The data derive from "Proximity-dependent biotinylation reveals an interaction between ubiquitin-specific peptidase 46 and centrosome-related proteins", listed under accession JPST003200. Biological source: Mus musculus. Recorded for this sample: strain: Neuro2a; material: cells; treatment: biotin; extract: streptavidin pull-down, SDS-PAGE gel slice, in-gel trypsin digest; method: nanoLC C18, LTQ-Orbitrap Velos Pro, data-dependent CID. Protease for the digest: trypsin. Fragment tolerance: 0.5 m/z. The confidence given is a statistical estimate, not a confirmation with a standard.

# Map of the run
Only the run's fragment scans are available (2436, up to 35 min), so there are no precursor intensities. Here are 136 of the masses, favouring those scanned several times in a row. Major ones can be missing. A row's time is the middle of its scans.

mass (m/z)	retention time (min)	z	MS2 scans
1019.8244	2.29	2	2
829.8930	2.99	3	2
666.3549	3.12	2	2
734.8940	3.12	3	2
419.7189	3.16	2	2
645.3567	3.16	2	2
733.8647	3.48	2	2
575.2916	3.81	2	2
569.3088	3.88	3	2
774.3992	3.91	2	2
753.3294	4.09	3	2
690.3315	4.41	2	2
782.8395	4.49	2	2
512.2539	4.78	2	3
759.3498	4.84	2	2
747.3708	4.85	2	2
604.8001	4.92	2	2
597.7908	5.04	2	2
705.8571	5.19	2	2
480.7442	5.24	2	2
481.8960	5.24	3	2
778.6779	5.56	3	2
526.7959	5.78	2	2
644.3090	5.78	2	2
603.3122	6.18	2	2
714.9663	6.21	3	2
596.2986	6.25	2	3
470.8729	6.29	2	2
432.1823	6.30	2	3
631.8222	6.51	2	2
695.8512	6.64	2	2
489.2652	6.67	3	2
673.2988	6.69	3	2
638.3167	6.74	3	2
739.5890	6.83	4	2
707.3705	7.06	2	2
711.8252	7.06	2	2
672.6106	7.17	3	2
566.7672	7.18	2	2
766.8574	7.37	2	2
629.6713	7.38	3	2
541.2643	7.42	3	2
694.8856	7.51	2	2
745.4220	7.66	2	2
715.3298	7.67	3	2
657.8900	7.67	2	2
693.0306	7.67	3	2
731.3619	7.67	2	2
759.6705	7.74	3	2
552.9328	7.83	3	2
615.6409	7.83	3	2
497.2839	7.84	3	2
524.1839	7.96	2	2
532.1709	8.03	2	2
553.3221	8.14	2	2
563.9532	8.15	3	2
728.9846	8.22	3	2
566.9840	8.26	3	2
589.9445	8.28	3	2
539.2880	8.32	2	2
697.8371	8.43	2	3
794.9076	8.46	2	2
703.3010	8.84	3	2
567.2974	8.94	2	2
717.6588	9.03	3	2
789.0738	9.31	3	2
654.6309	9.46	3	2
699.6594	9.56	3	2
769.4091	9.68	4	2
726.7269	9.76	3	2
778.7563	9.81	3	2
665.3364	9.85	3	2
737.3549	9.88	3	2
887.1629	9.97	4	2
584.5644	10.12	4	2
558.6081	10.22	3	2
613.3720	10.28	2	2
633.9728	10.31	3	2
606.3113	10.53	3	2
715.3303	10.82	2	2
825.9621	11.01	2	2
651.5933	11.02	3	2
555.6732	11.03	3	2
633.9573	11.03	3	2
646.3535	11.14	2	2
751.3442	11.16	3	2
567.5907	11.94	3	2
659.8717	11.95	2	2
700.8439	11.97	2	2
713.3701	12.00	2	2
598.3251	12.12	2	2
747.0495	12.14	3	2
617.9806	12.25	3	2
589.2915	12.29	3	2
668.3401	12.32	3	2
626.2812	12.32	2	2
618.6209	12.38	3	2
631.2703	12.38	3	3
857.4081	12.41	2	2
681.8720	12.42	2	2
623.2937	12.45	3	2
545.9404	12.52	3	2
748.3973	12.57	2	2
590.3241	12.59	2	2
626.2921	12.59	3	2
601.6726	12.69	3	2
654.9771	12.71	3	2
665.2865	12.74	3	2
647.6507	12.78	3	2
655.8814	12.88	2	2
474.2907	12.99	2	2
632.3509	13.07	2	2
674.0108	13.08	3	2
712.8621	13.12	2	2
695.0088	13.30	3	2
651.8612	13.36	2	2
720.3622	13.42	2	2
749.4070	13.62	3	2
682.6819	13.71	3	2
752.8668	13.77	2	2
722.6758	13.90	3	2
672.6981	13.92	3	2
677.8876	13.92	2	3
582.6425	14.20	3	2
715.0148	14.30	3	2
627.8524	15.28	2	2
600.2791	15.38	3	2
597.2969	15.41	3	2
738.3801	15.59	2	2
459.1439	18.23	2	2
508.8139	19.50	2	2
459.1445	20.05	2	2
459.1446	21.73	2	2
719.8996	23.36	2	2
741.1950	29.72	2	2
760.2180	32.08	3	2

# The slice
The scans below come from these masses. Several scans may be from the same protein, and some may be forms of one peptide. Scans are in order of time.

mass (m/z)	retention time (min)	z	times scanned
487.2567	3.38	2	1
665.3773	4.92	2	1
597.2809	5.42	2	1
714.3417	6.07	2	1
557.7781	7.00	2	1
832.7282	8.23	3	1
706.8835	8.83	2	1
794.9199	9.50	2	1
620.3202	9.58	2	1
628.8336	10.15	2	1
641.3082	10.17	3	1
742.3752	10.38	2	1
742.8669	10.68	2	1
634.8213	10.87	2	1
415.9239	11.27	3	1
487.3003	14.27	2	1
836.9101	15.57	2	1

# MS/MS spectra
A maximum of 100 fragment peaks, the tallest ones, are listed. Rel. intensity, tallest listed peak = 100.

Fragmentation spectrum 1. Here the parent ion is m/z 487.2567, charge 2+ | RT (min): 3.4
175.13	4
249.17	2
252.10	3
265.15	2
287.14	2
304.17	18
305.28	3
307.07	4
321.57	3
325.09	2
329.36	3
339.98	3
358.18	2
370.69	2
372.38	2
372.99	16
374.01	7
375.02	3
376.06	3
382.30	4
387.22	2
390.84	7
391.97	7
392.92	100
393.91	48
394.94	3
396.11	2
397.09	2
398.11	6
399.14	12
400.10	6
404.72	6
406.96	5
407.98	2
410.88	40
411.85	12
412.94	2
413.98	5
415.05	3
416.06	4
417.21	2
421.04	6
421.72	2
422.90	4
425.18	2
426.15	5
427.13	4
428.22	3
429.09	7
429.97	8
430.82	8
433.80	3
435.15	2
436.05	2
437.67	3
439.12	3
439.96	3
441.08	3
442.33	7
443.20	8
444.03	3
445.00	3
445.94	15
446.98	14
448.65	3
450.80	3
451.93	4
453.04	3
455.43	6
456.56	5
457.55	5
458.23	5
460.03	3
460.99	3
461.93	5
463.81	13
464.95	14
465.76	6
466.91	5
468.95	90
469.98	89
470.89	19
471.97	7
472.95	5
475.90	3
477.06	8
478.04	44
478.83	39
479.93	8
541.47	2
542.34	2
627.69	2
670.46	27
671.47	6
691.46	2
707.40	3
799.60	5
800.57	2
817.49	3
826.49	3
Ions assigned: 175.13 = y1 +R | 304.17 = y2 +E | 399.14 = b3 +RLE | 670.46 = b6 +AAE | 252.10 = b2-H2O | 478.04 = precursor-H2O++ | 671.47 = b6 isotope
Proposed sequence: RLEAAEER, probability 0.45
Protein: Stathmin-3 (Stmn3, O70166), if the peptide is right

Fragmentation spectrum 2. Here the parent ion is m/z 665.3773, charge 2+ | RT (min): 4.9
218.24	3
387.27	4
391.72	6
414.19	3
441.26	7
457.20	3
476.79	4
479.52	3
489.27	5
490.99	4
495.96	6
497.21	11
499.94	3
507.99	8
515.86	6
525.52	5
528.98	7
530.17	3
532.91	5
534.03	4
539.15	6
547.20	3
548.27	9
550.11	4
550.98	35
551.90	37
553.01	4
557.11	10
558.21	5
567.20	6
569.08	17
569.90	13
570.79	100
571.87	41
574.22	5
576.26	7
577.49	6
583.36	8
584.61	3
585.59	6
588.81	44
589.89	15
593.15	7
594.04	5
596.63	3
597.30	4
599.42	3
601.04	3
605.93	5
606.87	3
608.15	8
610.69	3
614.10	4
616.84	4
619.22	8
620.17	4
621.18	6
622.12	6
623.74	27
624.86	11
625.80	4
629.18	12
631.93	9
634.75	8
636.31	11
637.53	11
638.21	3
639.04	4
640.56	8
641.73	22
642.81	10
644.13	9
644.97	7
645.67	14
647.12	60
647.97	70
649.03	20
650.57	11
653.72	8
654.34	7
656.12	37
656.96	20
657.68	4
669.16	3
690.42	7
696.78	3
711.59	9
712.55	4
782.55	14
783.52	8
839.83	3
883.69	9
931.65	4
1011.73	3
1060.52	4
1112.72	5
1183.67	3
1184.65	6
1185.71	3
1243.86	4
Ions assigned: 218.24 = y2 +AK | 548.27 = y5 +TQT | 619.22 = y6 +A | 690.42 = y7 +A | 931.65 = y10 +AGI | 1060.52 = y11 +E | 640.56 = b6 | 711.59 = b7 +A | 782.55 = b8 +A | 883.69 = b9 +T | 1011.73 = b10 +Q | 1112.72 = b11 +T | 1183.67 = b12 +A | 656.12 = precursor-H2O++ | 620.17 = y6 isotope | 712.55 = b7 isotope | 783.52 = b8 isotope
Proposed sequence: LREAGIAATQTAK, probability 0.99
Protein: Cholesin (Chlsn, Q9CXL3)

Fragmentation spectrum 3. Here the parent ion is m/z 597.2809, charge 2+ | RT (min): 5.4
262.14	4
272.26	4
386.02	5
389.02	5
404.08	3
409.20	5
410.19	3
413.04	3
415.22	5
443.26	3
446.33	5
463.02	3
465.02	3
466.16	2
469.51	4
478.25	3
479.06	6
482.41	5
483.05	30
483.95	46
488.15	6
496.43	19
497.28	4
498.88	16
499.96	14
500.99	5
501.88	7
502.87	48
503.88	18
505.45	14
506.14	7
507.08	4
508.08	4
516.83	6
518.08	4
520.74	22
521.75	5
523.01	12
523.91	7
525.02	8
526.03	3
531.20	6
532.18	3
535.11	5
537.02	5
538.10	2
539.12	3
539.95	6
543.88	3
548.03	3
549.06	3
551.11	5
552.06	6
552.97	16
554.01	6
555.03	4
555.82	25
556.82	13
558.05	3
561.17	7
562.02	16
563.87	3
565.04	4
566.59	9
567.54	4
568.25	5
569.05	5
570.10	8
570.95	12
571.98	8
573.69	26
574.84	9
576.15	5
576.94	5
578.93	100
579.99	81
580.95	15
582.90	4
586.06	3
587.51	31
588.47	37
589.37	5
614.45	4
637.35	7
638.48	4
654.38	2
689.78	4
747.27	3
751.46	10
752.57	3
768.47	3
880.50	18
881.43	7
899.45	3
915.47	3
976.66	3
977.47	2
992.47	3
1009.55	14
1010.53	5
Ions assigned: 637.35 = y5 | 751.46 = y6 +N | 880.50 = y7 +E | 1009.55 = y8 +E | 505.45 = y8++ | 562.02 = y9++ +L | 443.26 = b4 | 992.47 = y8-NH3 | 496.43 = y8-H2O++ | 552.97 = y9-H2O++ | 654.38 = b6-NH3 | 768.47 = b7-NH3 | 915.47 = b8-NH3 | 588.47 = precursor-H2O++ | 638.48 = y5 isotope | 752.57 = y6 isotope | 881.43 = y7 isotope | 1010.53 = y8 isotope
Proposed sequence: ALEENNNFSR, probability 0.99
Protein: Stathmin-3 (Stmn3, O70166)

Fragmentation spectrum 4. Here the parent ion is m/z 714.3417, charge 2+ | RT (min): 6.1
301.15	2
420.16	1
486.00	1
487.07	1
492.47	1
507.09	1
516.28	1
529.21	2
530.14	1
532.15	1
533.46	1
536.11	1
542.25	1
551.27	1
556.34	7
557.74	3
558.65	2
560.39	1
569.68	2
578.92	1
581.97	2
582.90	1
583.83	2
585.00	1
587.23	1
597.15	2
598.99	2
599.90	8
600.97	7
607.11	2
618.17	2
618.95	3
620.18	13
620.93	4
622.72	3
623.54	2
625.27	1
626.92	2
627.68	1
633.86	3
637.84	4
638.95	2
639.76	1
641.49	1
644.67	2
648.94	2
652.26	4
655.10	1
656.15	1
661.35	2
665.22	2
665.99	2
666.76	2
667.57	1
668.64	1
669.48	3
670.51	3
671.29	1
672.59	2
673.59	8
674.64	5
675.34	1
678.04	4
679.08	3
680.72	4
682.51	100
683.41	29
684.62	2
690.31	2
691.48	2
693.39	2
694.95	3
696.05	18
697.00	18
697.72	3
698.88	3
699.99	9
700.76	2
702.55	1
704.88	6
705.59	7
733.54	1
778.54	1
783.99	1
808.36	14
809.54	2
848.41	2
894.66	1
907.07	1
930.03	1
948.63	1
Ions assigned: 620.18 = y5 | 648.94 = y10++ | 808.36 = b6 | 809.54 = b6 isotope
Proposed sequence: MREEFDKIGM[+15.9949]R, probability 0.90
Protein: Cleavage and polyadenylation specificity factor subunit 5 (Nudt21, Q9CQF3)

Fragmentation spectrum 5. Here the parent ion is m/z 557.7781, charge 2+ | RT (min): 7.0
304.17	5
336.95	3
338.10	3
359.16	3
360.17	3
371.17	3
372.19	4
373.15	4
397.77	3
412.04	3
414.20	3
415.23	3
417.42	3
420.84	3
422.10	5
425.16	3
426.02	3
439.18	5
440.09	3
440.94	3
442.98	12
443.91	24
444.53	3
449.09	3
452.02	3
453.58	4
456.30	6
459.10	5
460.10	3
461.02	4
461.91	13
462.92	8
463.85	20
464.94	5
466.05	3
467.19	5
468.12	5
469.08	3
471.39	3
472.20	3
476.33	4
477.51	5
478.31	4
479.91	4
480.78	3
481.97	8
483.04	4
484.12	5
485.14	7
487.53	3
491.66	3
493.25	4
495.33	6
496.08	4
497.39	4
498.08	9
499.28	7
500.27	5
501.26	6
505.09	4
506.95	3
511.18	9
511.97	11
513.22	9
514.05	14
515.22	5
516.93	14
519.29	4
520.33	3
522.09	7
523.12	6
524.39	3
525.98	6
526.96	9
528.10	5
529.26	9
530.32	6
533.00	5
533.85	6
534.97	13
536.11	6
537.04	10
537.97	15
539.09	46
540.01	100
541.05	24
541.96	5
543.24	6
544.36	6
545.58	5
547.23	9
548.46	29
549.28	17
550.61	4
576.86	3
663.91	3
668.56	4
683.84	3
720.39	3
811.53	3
Ions assigned: no ion series assigned
Proposed sequence: unassigned

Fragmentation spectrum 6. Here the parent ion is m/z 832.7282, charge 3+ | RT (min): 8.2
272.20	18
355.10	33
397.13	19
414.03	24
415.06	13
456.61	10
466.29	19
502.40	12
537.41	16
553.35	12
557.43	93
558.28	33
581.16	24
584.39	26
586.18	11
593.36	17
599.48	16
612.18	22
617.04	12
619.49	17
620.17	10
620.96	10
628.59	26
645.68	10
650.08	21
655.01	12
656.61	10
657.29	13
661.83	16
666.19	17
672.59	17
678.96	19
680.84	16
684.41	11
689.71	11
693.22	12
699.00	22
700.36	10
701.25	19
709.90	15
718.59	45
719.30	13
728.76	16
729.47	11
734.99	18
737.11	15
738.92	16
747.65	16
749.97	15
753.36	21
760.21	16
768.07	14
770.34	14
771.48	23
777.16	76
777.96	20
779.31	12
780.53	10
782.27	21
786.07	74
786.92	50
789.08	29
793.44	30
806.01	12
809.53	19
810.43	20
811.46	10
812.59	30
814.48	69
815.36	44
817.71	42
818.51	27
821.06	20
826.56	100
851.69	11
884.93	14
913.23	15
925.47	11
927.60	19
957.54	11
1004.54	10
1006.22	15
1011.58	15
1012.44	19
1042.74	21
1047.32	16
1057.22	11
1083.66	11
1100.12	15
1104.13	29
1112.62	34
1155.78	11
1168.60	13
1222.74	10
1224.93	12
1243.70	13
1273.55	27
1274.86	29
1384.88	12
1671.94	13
Ions assigned: 272.20 = y2 +PR | 557.43 = y5 +ATI | 672.59 = y6 +D | 729.47 = y7 +G | 826.56 = y8 +P | 414.03 = y8++ | 925.47 = y9 +V | 1222.74 = y12 +PEA | 612.18 = y12++ | 699.00 = y14++ +SS | 1011.58 = y20++ | 1273.55 = b13 | 786.07 = b16++ +PEA | 1112.62 = b23++ | 809.53 = y8-NH3 | 718.59 = y15-H2O++ | 777.16 = b16-H2O++ | 1047.32 = y21++ or b22-H2O++ | 558.28 = y5 isotope
Proposed sequence: DSEAAERGPEGSSPEAVPGDATIPR picked at isotope +1, probability 0.99
Protein: Polyamine-modulated factor 1 (Pmf1, Q9CPV5)

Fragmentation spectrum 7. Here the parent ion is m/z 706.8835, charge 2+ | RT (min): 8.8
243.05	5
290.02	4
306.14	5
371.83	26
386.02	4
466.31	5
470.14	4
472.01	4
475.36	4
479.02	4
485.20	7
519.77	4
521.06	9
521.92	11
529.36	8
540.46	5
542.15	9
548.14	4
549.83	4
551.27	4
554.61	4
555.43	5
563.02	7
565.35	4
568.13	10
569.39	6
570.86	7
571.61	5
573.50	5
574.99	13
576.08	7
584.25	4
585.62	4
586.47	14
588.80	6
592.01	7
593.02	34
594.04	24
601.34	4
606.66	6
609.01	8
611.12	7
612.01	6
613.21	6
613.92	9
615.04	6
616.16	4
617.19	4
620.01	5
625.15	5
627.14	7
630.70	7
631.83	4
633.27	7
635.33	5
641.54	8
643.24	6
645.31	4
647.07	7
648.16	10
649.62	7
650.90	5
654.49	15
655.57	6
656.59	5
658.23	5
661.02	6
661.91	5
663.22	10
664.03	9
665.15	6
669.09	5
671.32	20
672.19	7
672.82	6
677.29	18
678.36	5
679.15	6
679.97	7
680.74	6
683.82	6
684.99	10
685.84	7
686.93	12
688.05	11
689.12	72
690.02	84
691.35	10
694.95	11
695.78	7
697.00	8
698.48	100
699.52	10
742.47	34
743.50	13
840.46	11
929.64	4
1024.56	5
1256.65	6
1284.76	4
Ions assigned: 742.47 = y7 | 371.83 = y7++ | 243.05 = b2 +NQ | 485.20 = b4 +EL | 555.43 = y5-NH3 | 840.46 = y8-NH3 | 1024.56 = y10-NH3 | 671.32 = b6 or y6 | 743.50 = y7 isotope
Proposed sequence: NQELADAVLAGRR, probability 0.99
Protein: Polyamine-modulated factor 1 (Pmf1, Q9CPV5)

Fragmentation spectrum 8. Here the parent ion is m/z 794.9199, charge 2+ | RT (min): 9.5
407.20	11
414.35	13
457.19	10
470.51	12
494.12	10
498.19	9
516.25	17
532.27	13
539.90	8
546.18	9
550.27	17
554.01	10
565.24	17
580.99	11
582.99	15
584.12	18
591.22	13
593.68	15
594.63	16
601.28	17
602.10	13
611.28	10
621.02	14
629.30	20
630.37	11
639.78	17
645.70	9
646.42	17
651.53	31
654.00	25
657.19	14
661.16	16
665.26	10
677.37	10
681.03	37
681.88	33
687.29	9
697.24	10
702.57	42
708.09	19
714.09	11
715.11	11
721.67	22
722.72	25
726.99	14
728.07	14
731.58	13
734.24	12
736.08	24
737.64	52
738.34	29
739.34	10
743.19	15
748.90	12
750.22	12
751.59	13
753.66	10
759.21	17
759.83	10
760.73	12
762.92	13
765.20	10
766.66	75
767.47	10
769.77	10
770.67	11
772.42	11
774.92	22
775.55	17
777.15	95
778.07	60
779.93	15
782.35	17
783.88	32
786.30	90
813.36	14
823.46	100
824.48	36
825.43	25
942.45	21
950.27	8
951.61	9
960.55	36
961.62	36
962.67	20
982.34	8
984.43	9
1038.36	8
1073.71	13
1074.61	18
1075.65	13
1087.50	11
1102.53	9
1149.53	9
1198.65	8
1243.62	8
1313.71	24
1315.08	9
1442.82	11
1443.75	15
Ions assigned: 823.46 = y7 | 960.55 = y8 +H | 1073.71 = y9 +I | 651.53 = y11++ +DL | 737.64 = y13++ +TA | 516.25 = b5 | 629.30 = b6 +I | 1087.50 = b10 | 1313.71 = b12 +LI | 1442.82 = b13 +E | 498.19 = b5-H2O | 611.28 = b6-H2O | 786.30 = precursor-H2O++ | 630.37 = b6 isotope | 824.48 = y7 isotope
Proposed sequence: DTADLIHPSHLIEK, probability 0.99
Protein: HAUS augmin-like complex subunit 2 (Haus2, Q9CQS9)

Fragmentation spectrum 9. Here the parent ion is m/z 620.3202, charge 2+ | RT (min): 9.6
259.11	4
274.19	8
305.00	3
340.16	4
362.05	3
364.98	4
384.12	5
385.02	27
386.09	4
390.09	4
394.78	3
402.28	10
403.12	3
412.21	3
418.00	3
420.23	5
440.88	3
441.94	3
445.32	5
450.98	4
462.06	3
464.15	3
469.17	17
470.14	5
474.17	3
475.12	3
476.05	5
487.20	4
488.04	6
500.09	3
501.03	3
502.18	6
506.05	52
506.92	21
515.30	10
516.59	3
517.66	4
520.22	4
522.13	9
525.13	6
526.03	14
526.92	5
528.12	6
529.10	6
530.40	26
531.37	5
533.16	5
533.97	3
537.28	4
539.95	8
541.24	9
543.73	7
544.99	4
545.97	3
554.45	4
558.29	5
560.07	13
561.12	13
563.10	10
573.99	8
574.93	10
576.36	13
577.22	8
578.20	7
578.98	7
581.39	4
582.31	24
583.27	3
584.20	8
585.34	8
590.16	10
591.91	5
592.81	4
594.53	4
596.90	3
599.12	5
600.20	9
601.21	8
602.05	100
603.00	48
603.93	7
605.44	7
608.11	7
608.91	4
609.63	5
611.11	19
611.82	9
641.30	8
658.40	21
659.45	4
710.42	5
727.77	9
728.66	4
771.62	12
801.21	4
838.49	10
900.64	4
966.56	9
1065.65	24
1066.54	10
Ions assigned: 274.19 = y2 +VR | 402.28 = y3 +Q | 530.40 = y4 +Q | 658.40 = y5 +Q | 771.62 = y6 +L | 900.64 = y7 +E | 515.30 = y8++ +E | 340.16 = b3 +[-17.0265]-QVE | 469.17 = b4 +E | 582.31 = b5 +L | 710.42 = b6 +Q | 838.49 = b7 +Q | 966.56 = b8 +Q | 1065.65 = b9 +V | 403.12 = y3 isotope | 470.14 = b4 isotope | 531.37 = y4 isotope | 583.27 = b5 isotope | 659.45 = y5 isotope | 1066.54 = b9 isotope
Proposed sequence: [-17.0265]-QVEELQQQVR, probability 0.99
Protein: Polyamine-modulated factor 1 (Pmf1, Q9CPV5)

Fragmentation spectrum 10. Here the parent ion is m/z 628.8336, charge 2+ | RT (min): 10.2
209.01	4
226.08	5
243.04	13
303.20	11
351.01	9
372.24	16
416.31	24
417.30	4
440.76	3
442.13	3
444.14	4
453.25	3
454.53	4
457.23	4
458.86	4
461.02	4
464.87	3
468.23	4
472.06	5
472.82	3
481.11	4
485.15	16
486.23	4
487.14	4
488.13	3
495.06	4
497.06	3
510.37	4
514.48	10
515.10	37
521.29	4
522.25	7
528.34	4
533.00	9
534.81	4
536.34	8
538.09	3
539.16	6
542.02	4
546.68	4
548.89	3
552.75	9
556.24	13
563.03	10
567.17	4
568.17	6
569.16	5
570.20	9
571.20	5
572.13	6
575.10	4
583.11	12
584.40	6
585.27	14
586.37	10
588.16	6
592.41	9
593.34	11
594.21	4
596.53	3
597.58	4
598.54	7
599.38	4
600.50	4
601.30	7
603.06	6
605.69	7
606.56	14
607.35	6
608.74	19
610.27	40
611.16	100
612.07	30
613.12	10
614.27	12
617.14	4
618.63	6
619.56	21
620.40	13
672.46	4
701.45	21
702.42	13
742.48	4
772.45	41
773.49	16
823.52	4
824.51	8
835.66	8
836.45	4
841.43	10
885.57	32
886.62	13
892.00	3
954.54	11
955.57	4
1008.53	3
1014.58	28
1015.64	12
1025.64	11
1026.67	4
Against scan 7, the neutral mass is about 156.10 Da lighter. Shared peaks include that scan's b2 and b4. Shifted by that mass: that scan's y7 to 586.37 (y6 here).
Ions assigned: 303.20 = y3 +AGR | 416.31 = y4 +L | 586.37 = y6 +AV | 701.45 = y7 +D | 772.45 = y8 +A | 885.57 = y9 +L | 1014.58 = y10 +E | 243.04 = b2 +NQ | 372.24 = b3 +E | 485.15 = b4 +L | 556.24 = b5 +A | 742.48 = b7 +DA | 841.43 = b8 +V | 954.54 = b9 +L | 1025.64 = b10 +A | 226.08 = b2-NH3 | 468.23 = b4-NH3 | 823.52 = b8-H2O | 1008.53 = b10-NH3 | 457.23 = a4 | 528.34 = a5 | 417.30 = y4 isotope | 486.23 = b4 isotope | 773.49 = y8 isotope | 886.62 = y9 isotope | 955.57 = b9 isotope | 1015.64 = y10 isotope | 1026.67 = b10 isotope
Proposed sequence: NQELADAVLAGR, probability 0.99
Protein: Polyamine-modulated factor 1 (Pmf1, Q9CPV5)

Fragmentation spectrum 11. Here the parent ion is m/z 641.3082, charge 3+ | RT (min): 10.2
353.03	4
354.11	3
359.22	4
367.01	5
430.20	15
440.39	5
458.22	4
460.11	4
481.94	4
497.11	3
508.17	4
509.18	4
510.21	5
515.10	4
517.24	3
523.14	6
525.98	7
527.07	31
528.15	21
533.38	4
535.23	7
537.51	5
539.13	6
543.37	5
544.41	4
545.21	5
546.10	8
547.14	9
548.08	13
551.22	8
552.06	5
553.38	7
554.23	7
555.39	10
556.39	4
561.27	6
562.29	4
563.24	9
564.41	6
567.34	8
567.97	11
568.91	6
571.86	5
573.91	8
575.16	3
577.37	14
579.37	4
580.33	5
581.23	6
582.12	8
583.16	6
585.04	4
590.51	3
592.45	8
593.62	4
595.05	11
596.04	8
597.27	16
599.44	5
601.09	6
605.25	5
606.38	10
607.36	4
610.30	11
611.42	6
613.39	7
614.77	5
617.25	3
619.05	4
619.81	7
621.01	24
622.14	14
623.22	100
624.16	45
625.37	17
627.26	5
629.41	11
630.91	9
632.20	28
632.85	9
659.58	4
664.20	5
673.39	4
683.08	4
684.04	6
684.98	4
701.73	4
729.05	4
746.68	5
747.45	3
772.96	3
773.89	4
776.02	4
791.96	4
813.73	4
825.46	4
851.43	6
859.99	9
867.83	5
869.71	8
Ions assigned: 359.22 = y3 +PSR | 430.20 = y4 +A | 577.37 = y5 +F | 563.24 = y10++ | 859.99 = y17++ | 555.39 = b6 | 556.39 = b6 isotope
Proposed sequence: TTPAPSPGSANESFFAPSR picked at isotope +1, probability 0.45
Protein: Mid1-interacting protein 1 (Mid1ip1, Q9CQ20), if the peptide is right

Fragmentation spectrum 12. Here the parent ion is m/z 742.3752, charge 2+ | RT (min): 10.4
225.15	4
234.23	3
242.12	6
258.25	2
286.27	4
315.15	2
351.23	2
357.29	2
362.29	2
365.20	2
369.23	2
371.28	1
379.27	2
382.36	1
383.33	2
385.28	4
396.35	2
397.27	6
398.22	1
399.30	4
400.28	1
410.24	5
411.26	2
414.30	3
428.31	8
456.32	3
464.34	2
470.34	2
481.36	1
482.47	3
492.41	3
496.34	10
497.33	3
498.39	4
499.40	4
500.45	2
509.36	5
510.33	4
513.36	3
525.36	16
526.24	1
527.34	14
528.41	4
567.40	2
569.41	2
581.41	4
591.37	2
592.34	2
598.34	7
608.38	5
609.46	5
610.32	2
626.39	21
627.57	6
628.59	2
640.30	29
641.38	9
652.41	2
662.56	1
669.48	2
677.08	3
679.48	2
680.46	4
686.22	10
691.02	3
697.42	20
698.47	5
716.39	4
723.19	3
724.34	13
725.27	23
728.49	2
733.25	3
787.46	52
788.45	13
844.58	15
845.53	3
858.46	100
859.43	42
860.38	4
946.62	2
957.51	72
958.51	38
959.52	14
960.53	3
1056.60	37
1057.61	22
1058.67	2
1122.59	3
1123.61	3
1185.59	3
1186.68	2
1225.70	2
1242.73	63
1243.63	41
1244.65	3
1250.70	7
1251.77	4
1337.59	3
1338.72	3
Ions assigned: 234.23 = y2 +SK | 362.29 = y3 +Q | 525.36 = y4 +Y | 640.30 = y5 +D | 787.46 = y6 +F | 858.46 = y7 +A | 957.51 = y8 +V | 1056.60 = y9 +V | 1185.59 = y10 +E | 1242.73 = y11 +G | 686.22 = y12++ +Q | 242.12 = b2 +LQ | 428.31 = b4 +GE | 527.34 = b5 +V | 626.39 = b6 +V | 697.42 = b7 +A | 844.58 = b8 +F | 1122.59 = b10 +DY | 1250.70 = b11 +Q | 1337.59 = b12 +S | 225.15 = b2-NH3 | 410.24 = b4-H2O | 509.36 = b5-H2O | 608.38 = b6-H2O | 679.48 = b7-H2O | 680.46 = b7-NH3 | 669.48 = a7 | 526.24 = y4 isotope | 528.41 = b5 isotope | 627.57 = b6 isotope | 641.38 = y5 isotope | 698.47 = b7 isotope | 788.45 = y6 isotope | 845.53 = b8 isotope | 859.43 = y7 isotope | 958.51 = y8 isotope | 1057.61 = y9 isotope | 1123.61 = b10 isotope | 1186.68 = y10 isotope | 1243.63 = y11 isotope | 1251.77 = b11 isotope
Proposed sequence: LQGEVVAFDYQSK, probability 0.99
Protein: Protein LSM12 (Lsm12, Q9D0R8)

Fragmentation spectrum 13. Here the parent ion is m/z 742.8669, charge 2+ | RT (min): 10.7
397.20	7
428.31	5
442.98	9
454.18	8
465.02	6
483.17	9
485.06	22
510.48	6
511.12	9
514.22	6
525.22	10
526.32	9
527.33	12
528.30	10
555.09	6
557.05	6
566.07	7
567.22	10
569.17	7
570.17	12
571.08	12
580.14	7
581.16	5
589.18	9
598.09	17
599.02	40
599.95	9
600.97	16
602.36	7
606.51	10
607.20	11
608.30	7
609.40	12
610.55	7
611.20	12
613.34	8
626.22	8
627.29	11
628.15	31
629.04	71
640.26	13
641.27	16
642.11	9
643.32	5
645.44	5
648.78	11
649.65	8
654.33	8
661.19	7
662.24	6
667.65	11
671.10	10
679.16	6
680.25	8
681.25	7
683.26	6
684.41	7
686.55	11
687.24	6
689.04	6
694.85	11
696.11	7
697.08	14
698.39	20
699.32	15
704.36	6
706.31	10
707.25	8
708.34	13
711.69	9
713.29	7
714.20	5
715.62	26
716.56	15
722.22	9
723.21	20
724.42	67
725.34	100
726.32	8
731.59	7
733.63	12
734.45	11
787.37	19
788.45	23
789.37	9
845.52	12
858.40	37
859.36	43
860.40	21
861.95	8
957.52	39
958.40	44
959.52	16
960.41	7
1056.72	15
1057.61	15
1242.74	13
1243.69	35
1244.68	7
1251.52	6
Compared with scan 12, this peptide measures about 0.98 Da heavier. The peaks in common include scan 12's y4, y5, y6, y7, y8, y11 and y12++.
Ions assigned: 525.22 = y4 | 640.26 = y5 +D | 787.37 = y6 +F | 858.40 = y7 +A | 957.52 = y8 +V | 1242.74 = y11 +GEV | 686.55 = y12++ +Q[+0.9840] | 528.30 = b5 | 627.29 = b6 +V | 698.39 = b7 +A | 845.52 = b8 +F | 1251.52 = b11 +DYQ | 609.40 = b6-H2O
Proposed sequence: LQ[+0.9840]GEVVAFDYQSK, probability 0.85
Protein: Protein LSM12 (Lsm12, Q9D0R8)

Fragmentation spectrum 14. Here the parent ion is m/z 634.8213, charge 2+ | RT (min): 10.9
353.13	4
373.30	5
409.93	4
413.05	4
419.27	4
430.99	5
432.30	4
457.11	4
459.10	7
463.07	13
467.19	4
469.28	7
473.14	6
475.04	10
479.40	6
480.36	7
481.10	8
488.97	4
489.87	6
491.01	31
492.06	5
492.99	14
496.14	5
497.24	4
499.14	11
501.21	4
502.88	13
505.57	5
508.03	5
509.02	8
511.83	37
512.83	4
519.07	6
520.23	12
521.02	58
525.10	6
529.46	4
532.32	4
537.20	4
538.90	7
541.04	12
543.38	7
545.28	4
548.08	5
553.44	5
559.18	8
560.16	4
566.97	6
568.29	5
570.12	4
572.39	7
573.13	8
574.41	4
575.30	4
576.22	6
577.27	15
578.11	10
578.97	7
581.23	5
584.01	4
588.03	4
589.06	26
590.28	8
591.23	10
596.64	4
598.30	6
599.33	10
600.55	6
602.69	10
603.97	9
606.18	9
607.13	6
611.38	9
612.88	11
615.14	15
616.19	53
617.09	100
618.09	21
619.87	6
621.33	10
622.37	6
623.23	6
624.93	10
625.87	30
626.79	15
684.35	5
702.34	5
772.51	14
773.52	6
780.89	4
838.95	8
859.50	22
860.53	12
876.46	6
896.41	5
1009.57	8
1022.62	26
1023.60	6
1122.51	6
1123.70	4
Ions assigned: 373.30 = y3 +LLK | 772.51 = y6 +HYV | 859.50 = y7 +S | 1022.62 = y8 +Y | 511.83 = y8++ | 577.27 = y9++ +M | 896.41 = b7 | 1009.57 = b8 +L | 1122.51 = b9 +L | 616.19 = b5-H2O | 469.28 = a4 | 625.87 = precursor-H2O++ | 773.52 = y6 isotope | 860.53 = y7 isotope | 1023.60 = y8 isotope | 1123.70 = b9 isotope
Proposed sequence: DMYSHYVLLK, probability 0.99
Protein: Mid1-interacting protein 1 (Mid1ip1, Q9CQ20)

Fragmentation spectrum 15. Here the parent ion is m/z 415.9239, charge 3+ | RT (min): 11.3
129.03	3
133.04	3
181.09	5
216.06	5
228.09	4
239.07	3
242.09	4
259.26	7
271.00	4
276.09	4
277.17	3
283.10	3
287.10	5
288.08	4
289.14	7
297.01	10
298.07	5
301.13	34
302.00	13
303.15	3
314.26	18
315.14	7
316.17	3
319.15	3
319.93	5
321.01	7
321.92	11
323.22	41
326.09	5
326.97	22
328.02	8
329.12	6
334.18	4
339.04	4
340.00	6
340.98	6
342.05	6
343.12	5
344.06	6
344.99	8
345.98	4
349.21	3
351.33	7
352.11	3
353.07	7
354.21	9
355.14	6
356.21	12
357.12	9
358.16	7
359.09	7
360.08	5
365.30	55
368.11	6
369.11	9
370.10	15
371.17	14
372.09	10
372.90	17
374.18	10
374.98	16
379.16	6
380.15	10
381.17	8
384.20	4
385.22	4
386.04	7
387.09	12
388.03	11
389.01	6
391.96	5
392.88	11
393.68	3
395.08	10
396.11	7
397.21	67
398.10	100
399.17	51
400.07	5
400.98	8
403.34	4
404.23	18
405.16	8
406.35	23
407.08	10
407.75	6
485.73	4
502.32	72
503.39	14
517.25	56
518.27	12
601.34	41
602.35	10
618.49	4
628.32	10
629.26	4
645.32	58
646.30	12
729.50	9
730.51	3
Ions assigned: 276.09 = y2 +EK | 404.23 = y3 +Q | 517.25 = y4 +L | 645.32 = y5 +Q | 323.22 = y5++ | 372.90 = y6++ +V | 242.09 = b2 +KL | 502.32 = b4 +FL | 601.34 = b5 +V | 301.13 = b5++ | 729.50 = b6 +Q | 365.30 = b6++ | 628.32 = y5-NH3 | 314.26 = y5-H2O++ | 356.21 = b6-H2O++ | 503.39 = b4 isotope | 518.27 = y4 isotope | 602.35 = b5 isotope | 629.26 = y5-NH3 isotope | 646.30 = y5 isotope | 730.51 = b6 isotope
Proposed sequence: KLFLVQLQEK, probability 0.99
Protein: Cleavage and polyadenylation specificity factor subunit 5 (Nudt21, Q9CQF3)

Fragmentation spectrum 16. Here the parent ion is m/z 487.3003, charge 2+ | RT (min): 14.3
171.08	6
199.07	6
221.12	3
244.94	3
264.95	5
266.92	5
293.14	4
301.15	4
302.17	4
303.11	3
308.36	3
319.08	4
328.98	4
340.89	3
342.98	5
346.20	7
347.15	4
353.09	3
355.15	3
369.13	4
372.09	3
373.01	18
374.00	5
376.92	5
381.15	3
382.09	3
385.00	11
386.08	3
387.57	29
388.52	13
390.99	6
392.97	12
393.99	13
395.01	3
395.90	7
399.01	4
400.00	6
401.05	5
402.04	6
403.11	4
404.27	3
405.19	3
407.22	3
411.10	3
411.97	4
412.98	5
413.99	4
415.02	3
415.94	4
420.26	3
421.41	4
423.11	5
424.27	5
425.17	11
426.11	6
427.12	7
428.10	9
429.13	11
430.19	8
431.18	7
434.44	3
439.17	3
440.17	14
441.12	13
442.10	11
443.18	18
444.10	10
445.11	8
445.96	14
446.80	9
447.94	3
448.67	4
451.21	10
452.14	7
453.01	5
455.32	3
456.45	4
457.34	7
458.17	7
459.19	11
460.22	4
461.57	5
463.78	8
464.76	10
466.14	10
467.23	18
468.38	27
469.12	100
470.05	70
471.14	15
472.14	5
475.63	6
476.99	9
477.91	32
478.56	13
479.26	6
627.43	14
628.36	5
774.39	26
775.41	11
Ions assigned: 373.01 = y3 or b4-H2O | 477.91 = precursor-H2O++
Proposed sequence: VPGHLPVVR, probability 0.45
Protein: 1-phosphatidylinositol 4,5-bisphosphate phosphodiesterase eta-2 (Plch2, A2AP18), if the peptide is right

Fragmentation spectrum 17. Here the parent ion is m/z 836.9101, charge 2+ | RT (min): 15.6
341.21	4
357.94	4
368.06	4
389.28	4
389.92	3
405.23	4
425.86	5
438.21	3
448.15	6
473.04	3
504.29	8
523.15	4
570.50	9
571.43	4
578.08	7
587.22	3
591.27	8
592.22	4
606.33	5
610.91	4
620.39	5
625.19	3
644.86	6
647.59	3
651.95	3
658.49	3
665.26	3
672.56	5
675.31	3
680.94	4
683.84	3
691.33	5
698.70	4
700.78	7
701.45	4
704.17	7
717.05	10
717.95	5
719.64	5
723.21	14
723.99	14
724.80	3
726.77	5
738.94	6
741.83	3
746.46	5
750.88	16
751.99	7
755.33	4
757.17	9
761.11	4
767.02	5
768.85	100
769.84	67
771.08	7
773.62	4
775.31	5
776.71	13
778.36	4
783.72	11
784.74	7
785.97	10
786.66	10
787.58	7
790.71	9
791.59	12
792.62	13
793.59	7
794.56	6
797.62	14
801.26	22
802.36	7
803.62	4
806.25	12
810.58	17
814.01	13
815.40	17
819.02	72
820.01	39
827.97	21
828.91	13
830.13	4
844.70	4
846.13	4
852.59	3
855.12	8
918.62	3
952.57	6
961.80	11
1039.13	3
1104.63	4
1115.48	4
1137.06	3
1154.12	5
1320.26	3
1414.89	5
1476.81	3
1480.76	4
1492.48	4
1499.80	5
Ions assigned: no ion series assigned
Proposed sequence: unknown

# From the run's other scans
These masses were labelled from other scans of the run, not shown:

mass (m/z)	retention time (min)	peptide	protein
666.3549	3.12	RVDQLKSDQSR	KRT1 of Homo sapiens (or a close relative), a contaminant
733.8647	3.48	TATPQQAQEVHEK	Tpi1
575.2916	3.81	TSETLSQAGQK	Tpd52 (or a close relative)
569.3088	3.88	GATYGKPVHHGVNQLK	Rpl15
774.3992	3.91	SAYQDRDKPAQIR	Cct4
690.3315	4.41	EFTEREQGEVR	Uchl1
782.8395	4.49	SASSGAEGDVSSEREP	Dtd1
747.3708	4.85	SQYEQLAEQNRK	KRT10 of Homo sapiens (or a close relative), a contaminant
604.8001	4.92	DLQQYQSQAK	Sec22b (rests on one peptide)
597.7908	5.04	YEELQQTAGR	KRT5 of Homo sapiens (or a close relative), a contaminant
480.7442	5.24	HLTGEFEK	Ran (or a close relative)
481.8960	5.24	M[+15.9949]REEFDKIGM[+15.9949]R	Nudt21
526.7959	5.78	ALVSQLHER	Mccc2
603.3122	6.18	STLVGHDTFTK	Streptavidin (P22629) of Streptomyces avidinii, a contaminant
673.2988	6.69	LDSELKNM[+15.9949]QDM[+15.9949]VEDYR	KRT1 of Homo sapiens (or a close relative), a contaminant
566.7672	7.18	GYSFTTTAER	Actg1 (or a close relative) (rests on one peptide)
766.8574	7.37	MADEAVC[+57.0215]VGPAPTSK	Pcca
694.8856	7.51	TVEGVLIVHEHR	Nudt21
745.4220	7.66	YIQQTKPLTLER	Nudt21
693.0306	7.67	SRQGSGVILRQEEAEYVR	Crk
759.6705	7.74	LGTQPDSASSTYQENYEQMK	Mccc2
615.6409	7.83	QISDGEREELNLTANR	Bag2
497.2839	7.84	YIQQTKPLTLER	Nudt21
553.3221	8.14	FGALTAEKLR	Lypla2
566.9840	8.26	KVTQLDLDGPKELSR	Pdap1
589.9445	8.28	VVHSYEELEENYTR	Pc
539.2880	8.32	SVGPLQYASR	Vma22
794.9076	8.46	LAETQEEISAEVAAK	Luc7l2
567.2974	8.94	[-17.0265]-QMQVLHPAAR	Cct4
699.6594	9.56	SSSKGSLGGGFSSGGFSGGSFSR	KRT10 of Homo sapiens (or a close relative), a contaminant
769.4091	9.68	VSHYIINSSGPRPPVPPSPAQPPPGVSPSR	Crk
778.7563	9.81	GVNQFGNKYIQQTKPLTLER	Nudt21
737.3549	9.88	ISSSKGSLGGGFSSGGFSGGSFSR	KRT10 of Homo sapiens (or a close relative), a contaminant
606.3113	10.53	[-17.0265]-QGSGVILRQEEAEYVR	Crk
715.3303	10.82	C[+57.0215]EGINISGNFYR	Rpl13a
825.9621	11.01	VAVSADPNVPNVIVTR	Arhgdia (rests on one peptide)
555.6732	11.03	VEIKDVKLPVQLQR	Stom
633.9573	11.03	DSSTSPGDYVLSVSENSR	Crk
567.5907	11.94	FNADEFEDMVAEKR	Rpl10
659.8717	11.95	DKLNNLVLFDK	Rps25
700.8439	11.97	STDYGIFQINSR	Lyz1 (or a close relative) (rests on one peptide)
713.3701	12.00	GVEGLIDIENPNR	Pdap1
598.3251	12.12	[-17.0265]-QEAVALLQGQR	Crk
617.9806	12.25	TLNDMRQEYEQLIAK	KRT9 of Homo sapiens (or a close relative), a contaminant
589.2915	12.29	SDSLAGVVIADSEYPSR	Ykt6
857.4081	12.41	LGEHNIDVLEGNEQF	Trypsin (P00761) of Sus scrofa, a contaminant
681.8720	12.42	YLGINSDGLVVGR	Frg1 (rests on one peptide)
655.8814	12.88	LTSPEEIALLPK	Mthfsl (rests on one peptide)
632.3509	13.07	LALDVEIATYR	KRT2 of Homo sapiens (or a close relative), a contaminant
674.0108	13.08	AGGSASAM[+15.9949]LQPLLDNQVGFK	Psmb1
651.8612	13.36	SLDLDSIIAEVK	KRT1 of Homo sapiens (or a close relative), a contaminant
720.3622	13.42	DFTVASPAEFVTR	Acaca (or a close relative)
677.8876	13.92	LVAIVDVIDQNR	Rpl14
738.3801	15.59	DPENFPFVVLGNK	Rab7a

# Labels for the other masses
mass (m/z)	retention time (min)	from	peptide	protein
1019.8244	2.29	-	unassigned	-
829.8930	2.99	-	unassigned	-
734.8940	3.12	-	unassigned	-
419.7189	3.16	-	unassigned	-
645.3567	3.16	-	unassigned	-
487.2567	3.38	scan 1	RLEAAEER (only a guess)	Stmn3, if the peptide is right
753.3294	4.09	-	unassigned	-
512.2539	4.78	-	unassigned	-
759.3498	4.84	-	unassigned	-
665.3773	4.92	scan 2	LREAGIAATQTAK	Chlsn
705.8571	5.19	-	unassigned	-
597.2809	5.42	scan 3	ALEENNNFSR	Stmn3
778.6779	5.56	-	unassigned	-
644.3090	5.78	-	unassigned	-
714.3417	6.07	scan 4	MREEFDKIGM[+15.9949]R	Nudt21
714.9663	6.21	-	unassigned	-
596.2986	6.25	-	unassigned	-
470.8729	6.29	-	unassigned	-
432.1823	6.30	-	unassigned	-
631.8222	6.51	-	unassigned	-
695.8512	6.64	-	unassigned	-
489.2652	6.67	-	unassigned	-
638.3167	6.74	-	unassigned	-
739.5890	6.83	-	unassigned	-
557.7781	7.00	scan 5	unassigned	-
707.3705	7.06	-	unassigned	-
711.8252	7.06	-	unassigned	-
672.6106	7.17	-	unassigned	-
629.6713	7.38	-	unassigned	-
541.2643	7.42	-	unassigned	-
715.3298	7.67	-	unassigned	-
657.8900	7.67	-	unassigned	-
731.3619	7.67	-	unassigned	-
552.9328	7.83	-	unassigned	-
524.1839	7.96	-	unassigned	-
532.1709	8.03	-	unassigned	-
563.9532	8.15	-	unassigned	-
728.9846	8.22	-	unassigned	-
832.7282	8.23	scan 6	DSEAAERGPEGSSPEAVPGDATIPR picked at isotope +1	Pmf1
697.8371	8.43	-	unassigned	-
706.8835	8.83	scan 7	NQELADAVLAGRR	Pmf1
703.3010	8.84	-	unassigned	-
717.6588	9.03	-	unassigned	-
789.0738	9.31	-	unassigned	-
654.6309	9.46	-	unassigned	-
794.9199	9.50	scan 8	DTADLIHPSHLIEK	Haus2
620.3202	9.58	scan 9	[-17.0265]-QVEELQQQVR	Pmf1
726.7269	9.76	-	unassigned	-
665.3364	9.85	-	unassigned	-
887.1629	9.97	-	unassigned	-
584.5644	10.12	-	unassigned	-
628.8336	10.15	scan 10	NQELADAVLAGR	Pmf1
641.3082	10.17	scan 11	TTPAPSPGSANESFFAPSR picked at isotope +1 (only a guess)	Mid1ip1, if the peptide is right
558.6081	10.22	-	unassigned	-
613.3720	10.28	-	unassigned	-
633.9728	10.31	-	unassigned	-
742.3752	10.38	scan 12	LQGEVVAFDYQSK	Lsm12
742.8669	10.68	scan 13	LQ[+0.9840]GEVVAFDYQSK	Lsm12
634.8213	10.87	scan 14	DMYSHYVLLK	Mid1ip1
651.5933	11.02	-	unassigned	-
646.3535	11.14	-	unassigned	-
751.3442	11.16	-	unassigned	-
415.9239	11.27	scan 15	KLFLVQLQEK	Nudt21
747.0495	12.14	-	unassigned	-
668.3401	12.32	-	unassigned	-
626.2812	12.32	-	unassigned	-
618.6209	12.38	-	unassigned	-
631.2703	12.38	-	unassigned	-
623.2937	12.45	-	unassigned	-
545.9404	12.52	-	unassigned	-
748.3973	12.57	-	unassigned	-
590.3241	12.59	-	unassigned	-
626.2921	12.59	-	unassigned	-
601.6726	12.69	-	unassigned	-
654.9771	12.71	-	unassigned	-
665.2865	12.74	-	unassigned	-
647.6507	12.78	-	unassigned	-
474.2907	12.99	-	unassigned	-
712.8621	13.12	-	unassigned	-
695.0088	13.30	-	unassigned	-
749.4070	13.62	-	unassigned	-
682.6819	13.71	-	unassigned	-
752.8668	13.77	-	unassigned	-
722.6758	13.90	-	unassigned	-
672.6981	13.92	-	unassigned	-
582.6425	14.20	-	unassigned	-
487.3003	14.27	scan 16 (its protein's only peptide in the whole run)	VPGHLPVVR (only a guess)	Plch2, if the peptide is right (rests on one peptide)
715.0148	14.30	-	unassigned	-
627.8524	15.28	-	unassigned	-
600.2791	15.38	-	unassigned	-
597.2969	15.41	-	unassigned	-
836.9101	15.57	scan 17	unassigned	-
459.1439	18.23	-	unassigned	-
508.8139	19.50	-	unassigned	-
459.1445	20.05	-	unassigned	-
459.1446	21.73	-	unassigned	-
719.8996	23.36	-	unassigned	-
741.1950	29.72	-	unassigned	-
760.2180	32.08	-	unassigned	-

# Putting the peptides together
- Scans 4 and 15: 2 peptides of Cleavage and polyadenylation specificity factor subunit 5 (Nudt21, Q9CQF3). These scans cover residues 67-77 and 173-182 of its 227 residues.
- Scans 6, 7, 9 and 10: 4 peptides of Polyamine-modulated factor 1 (Pmf1, Q9CPV5). These scans cover residues 7-31 and 156-178 of its 202 residues.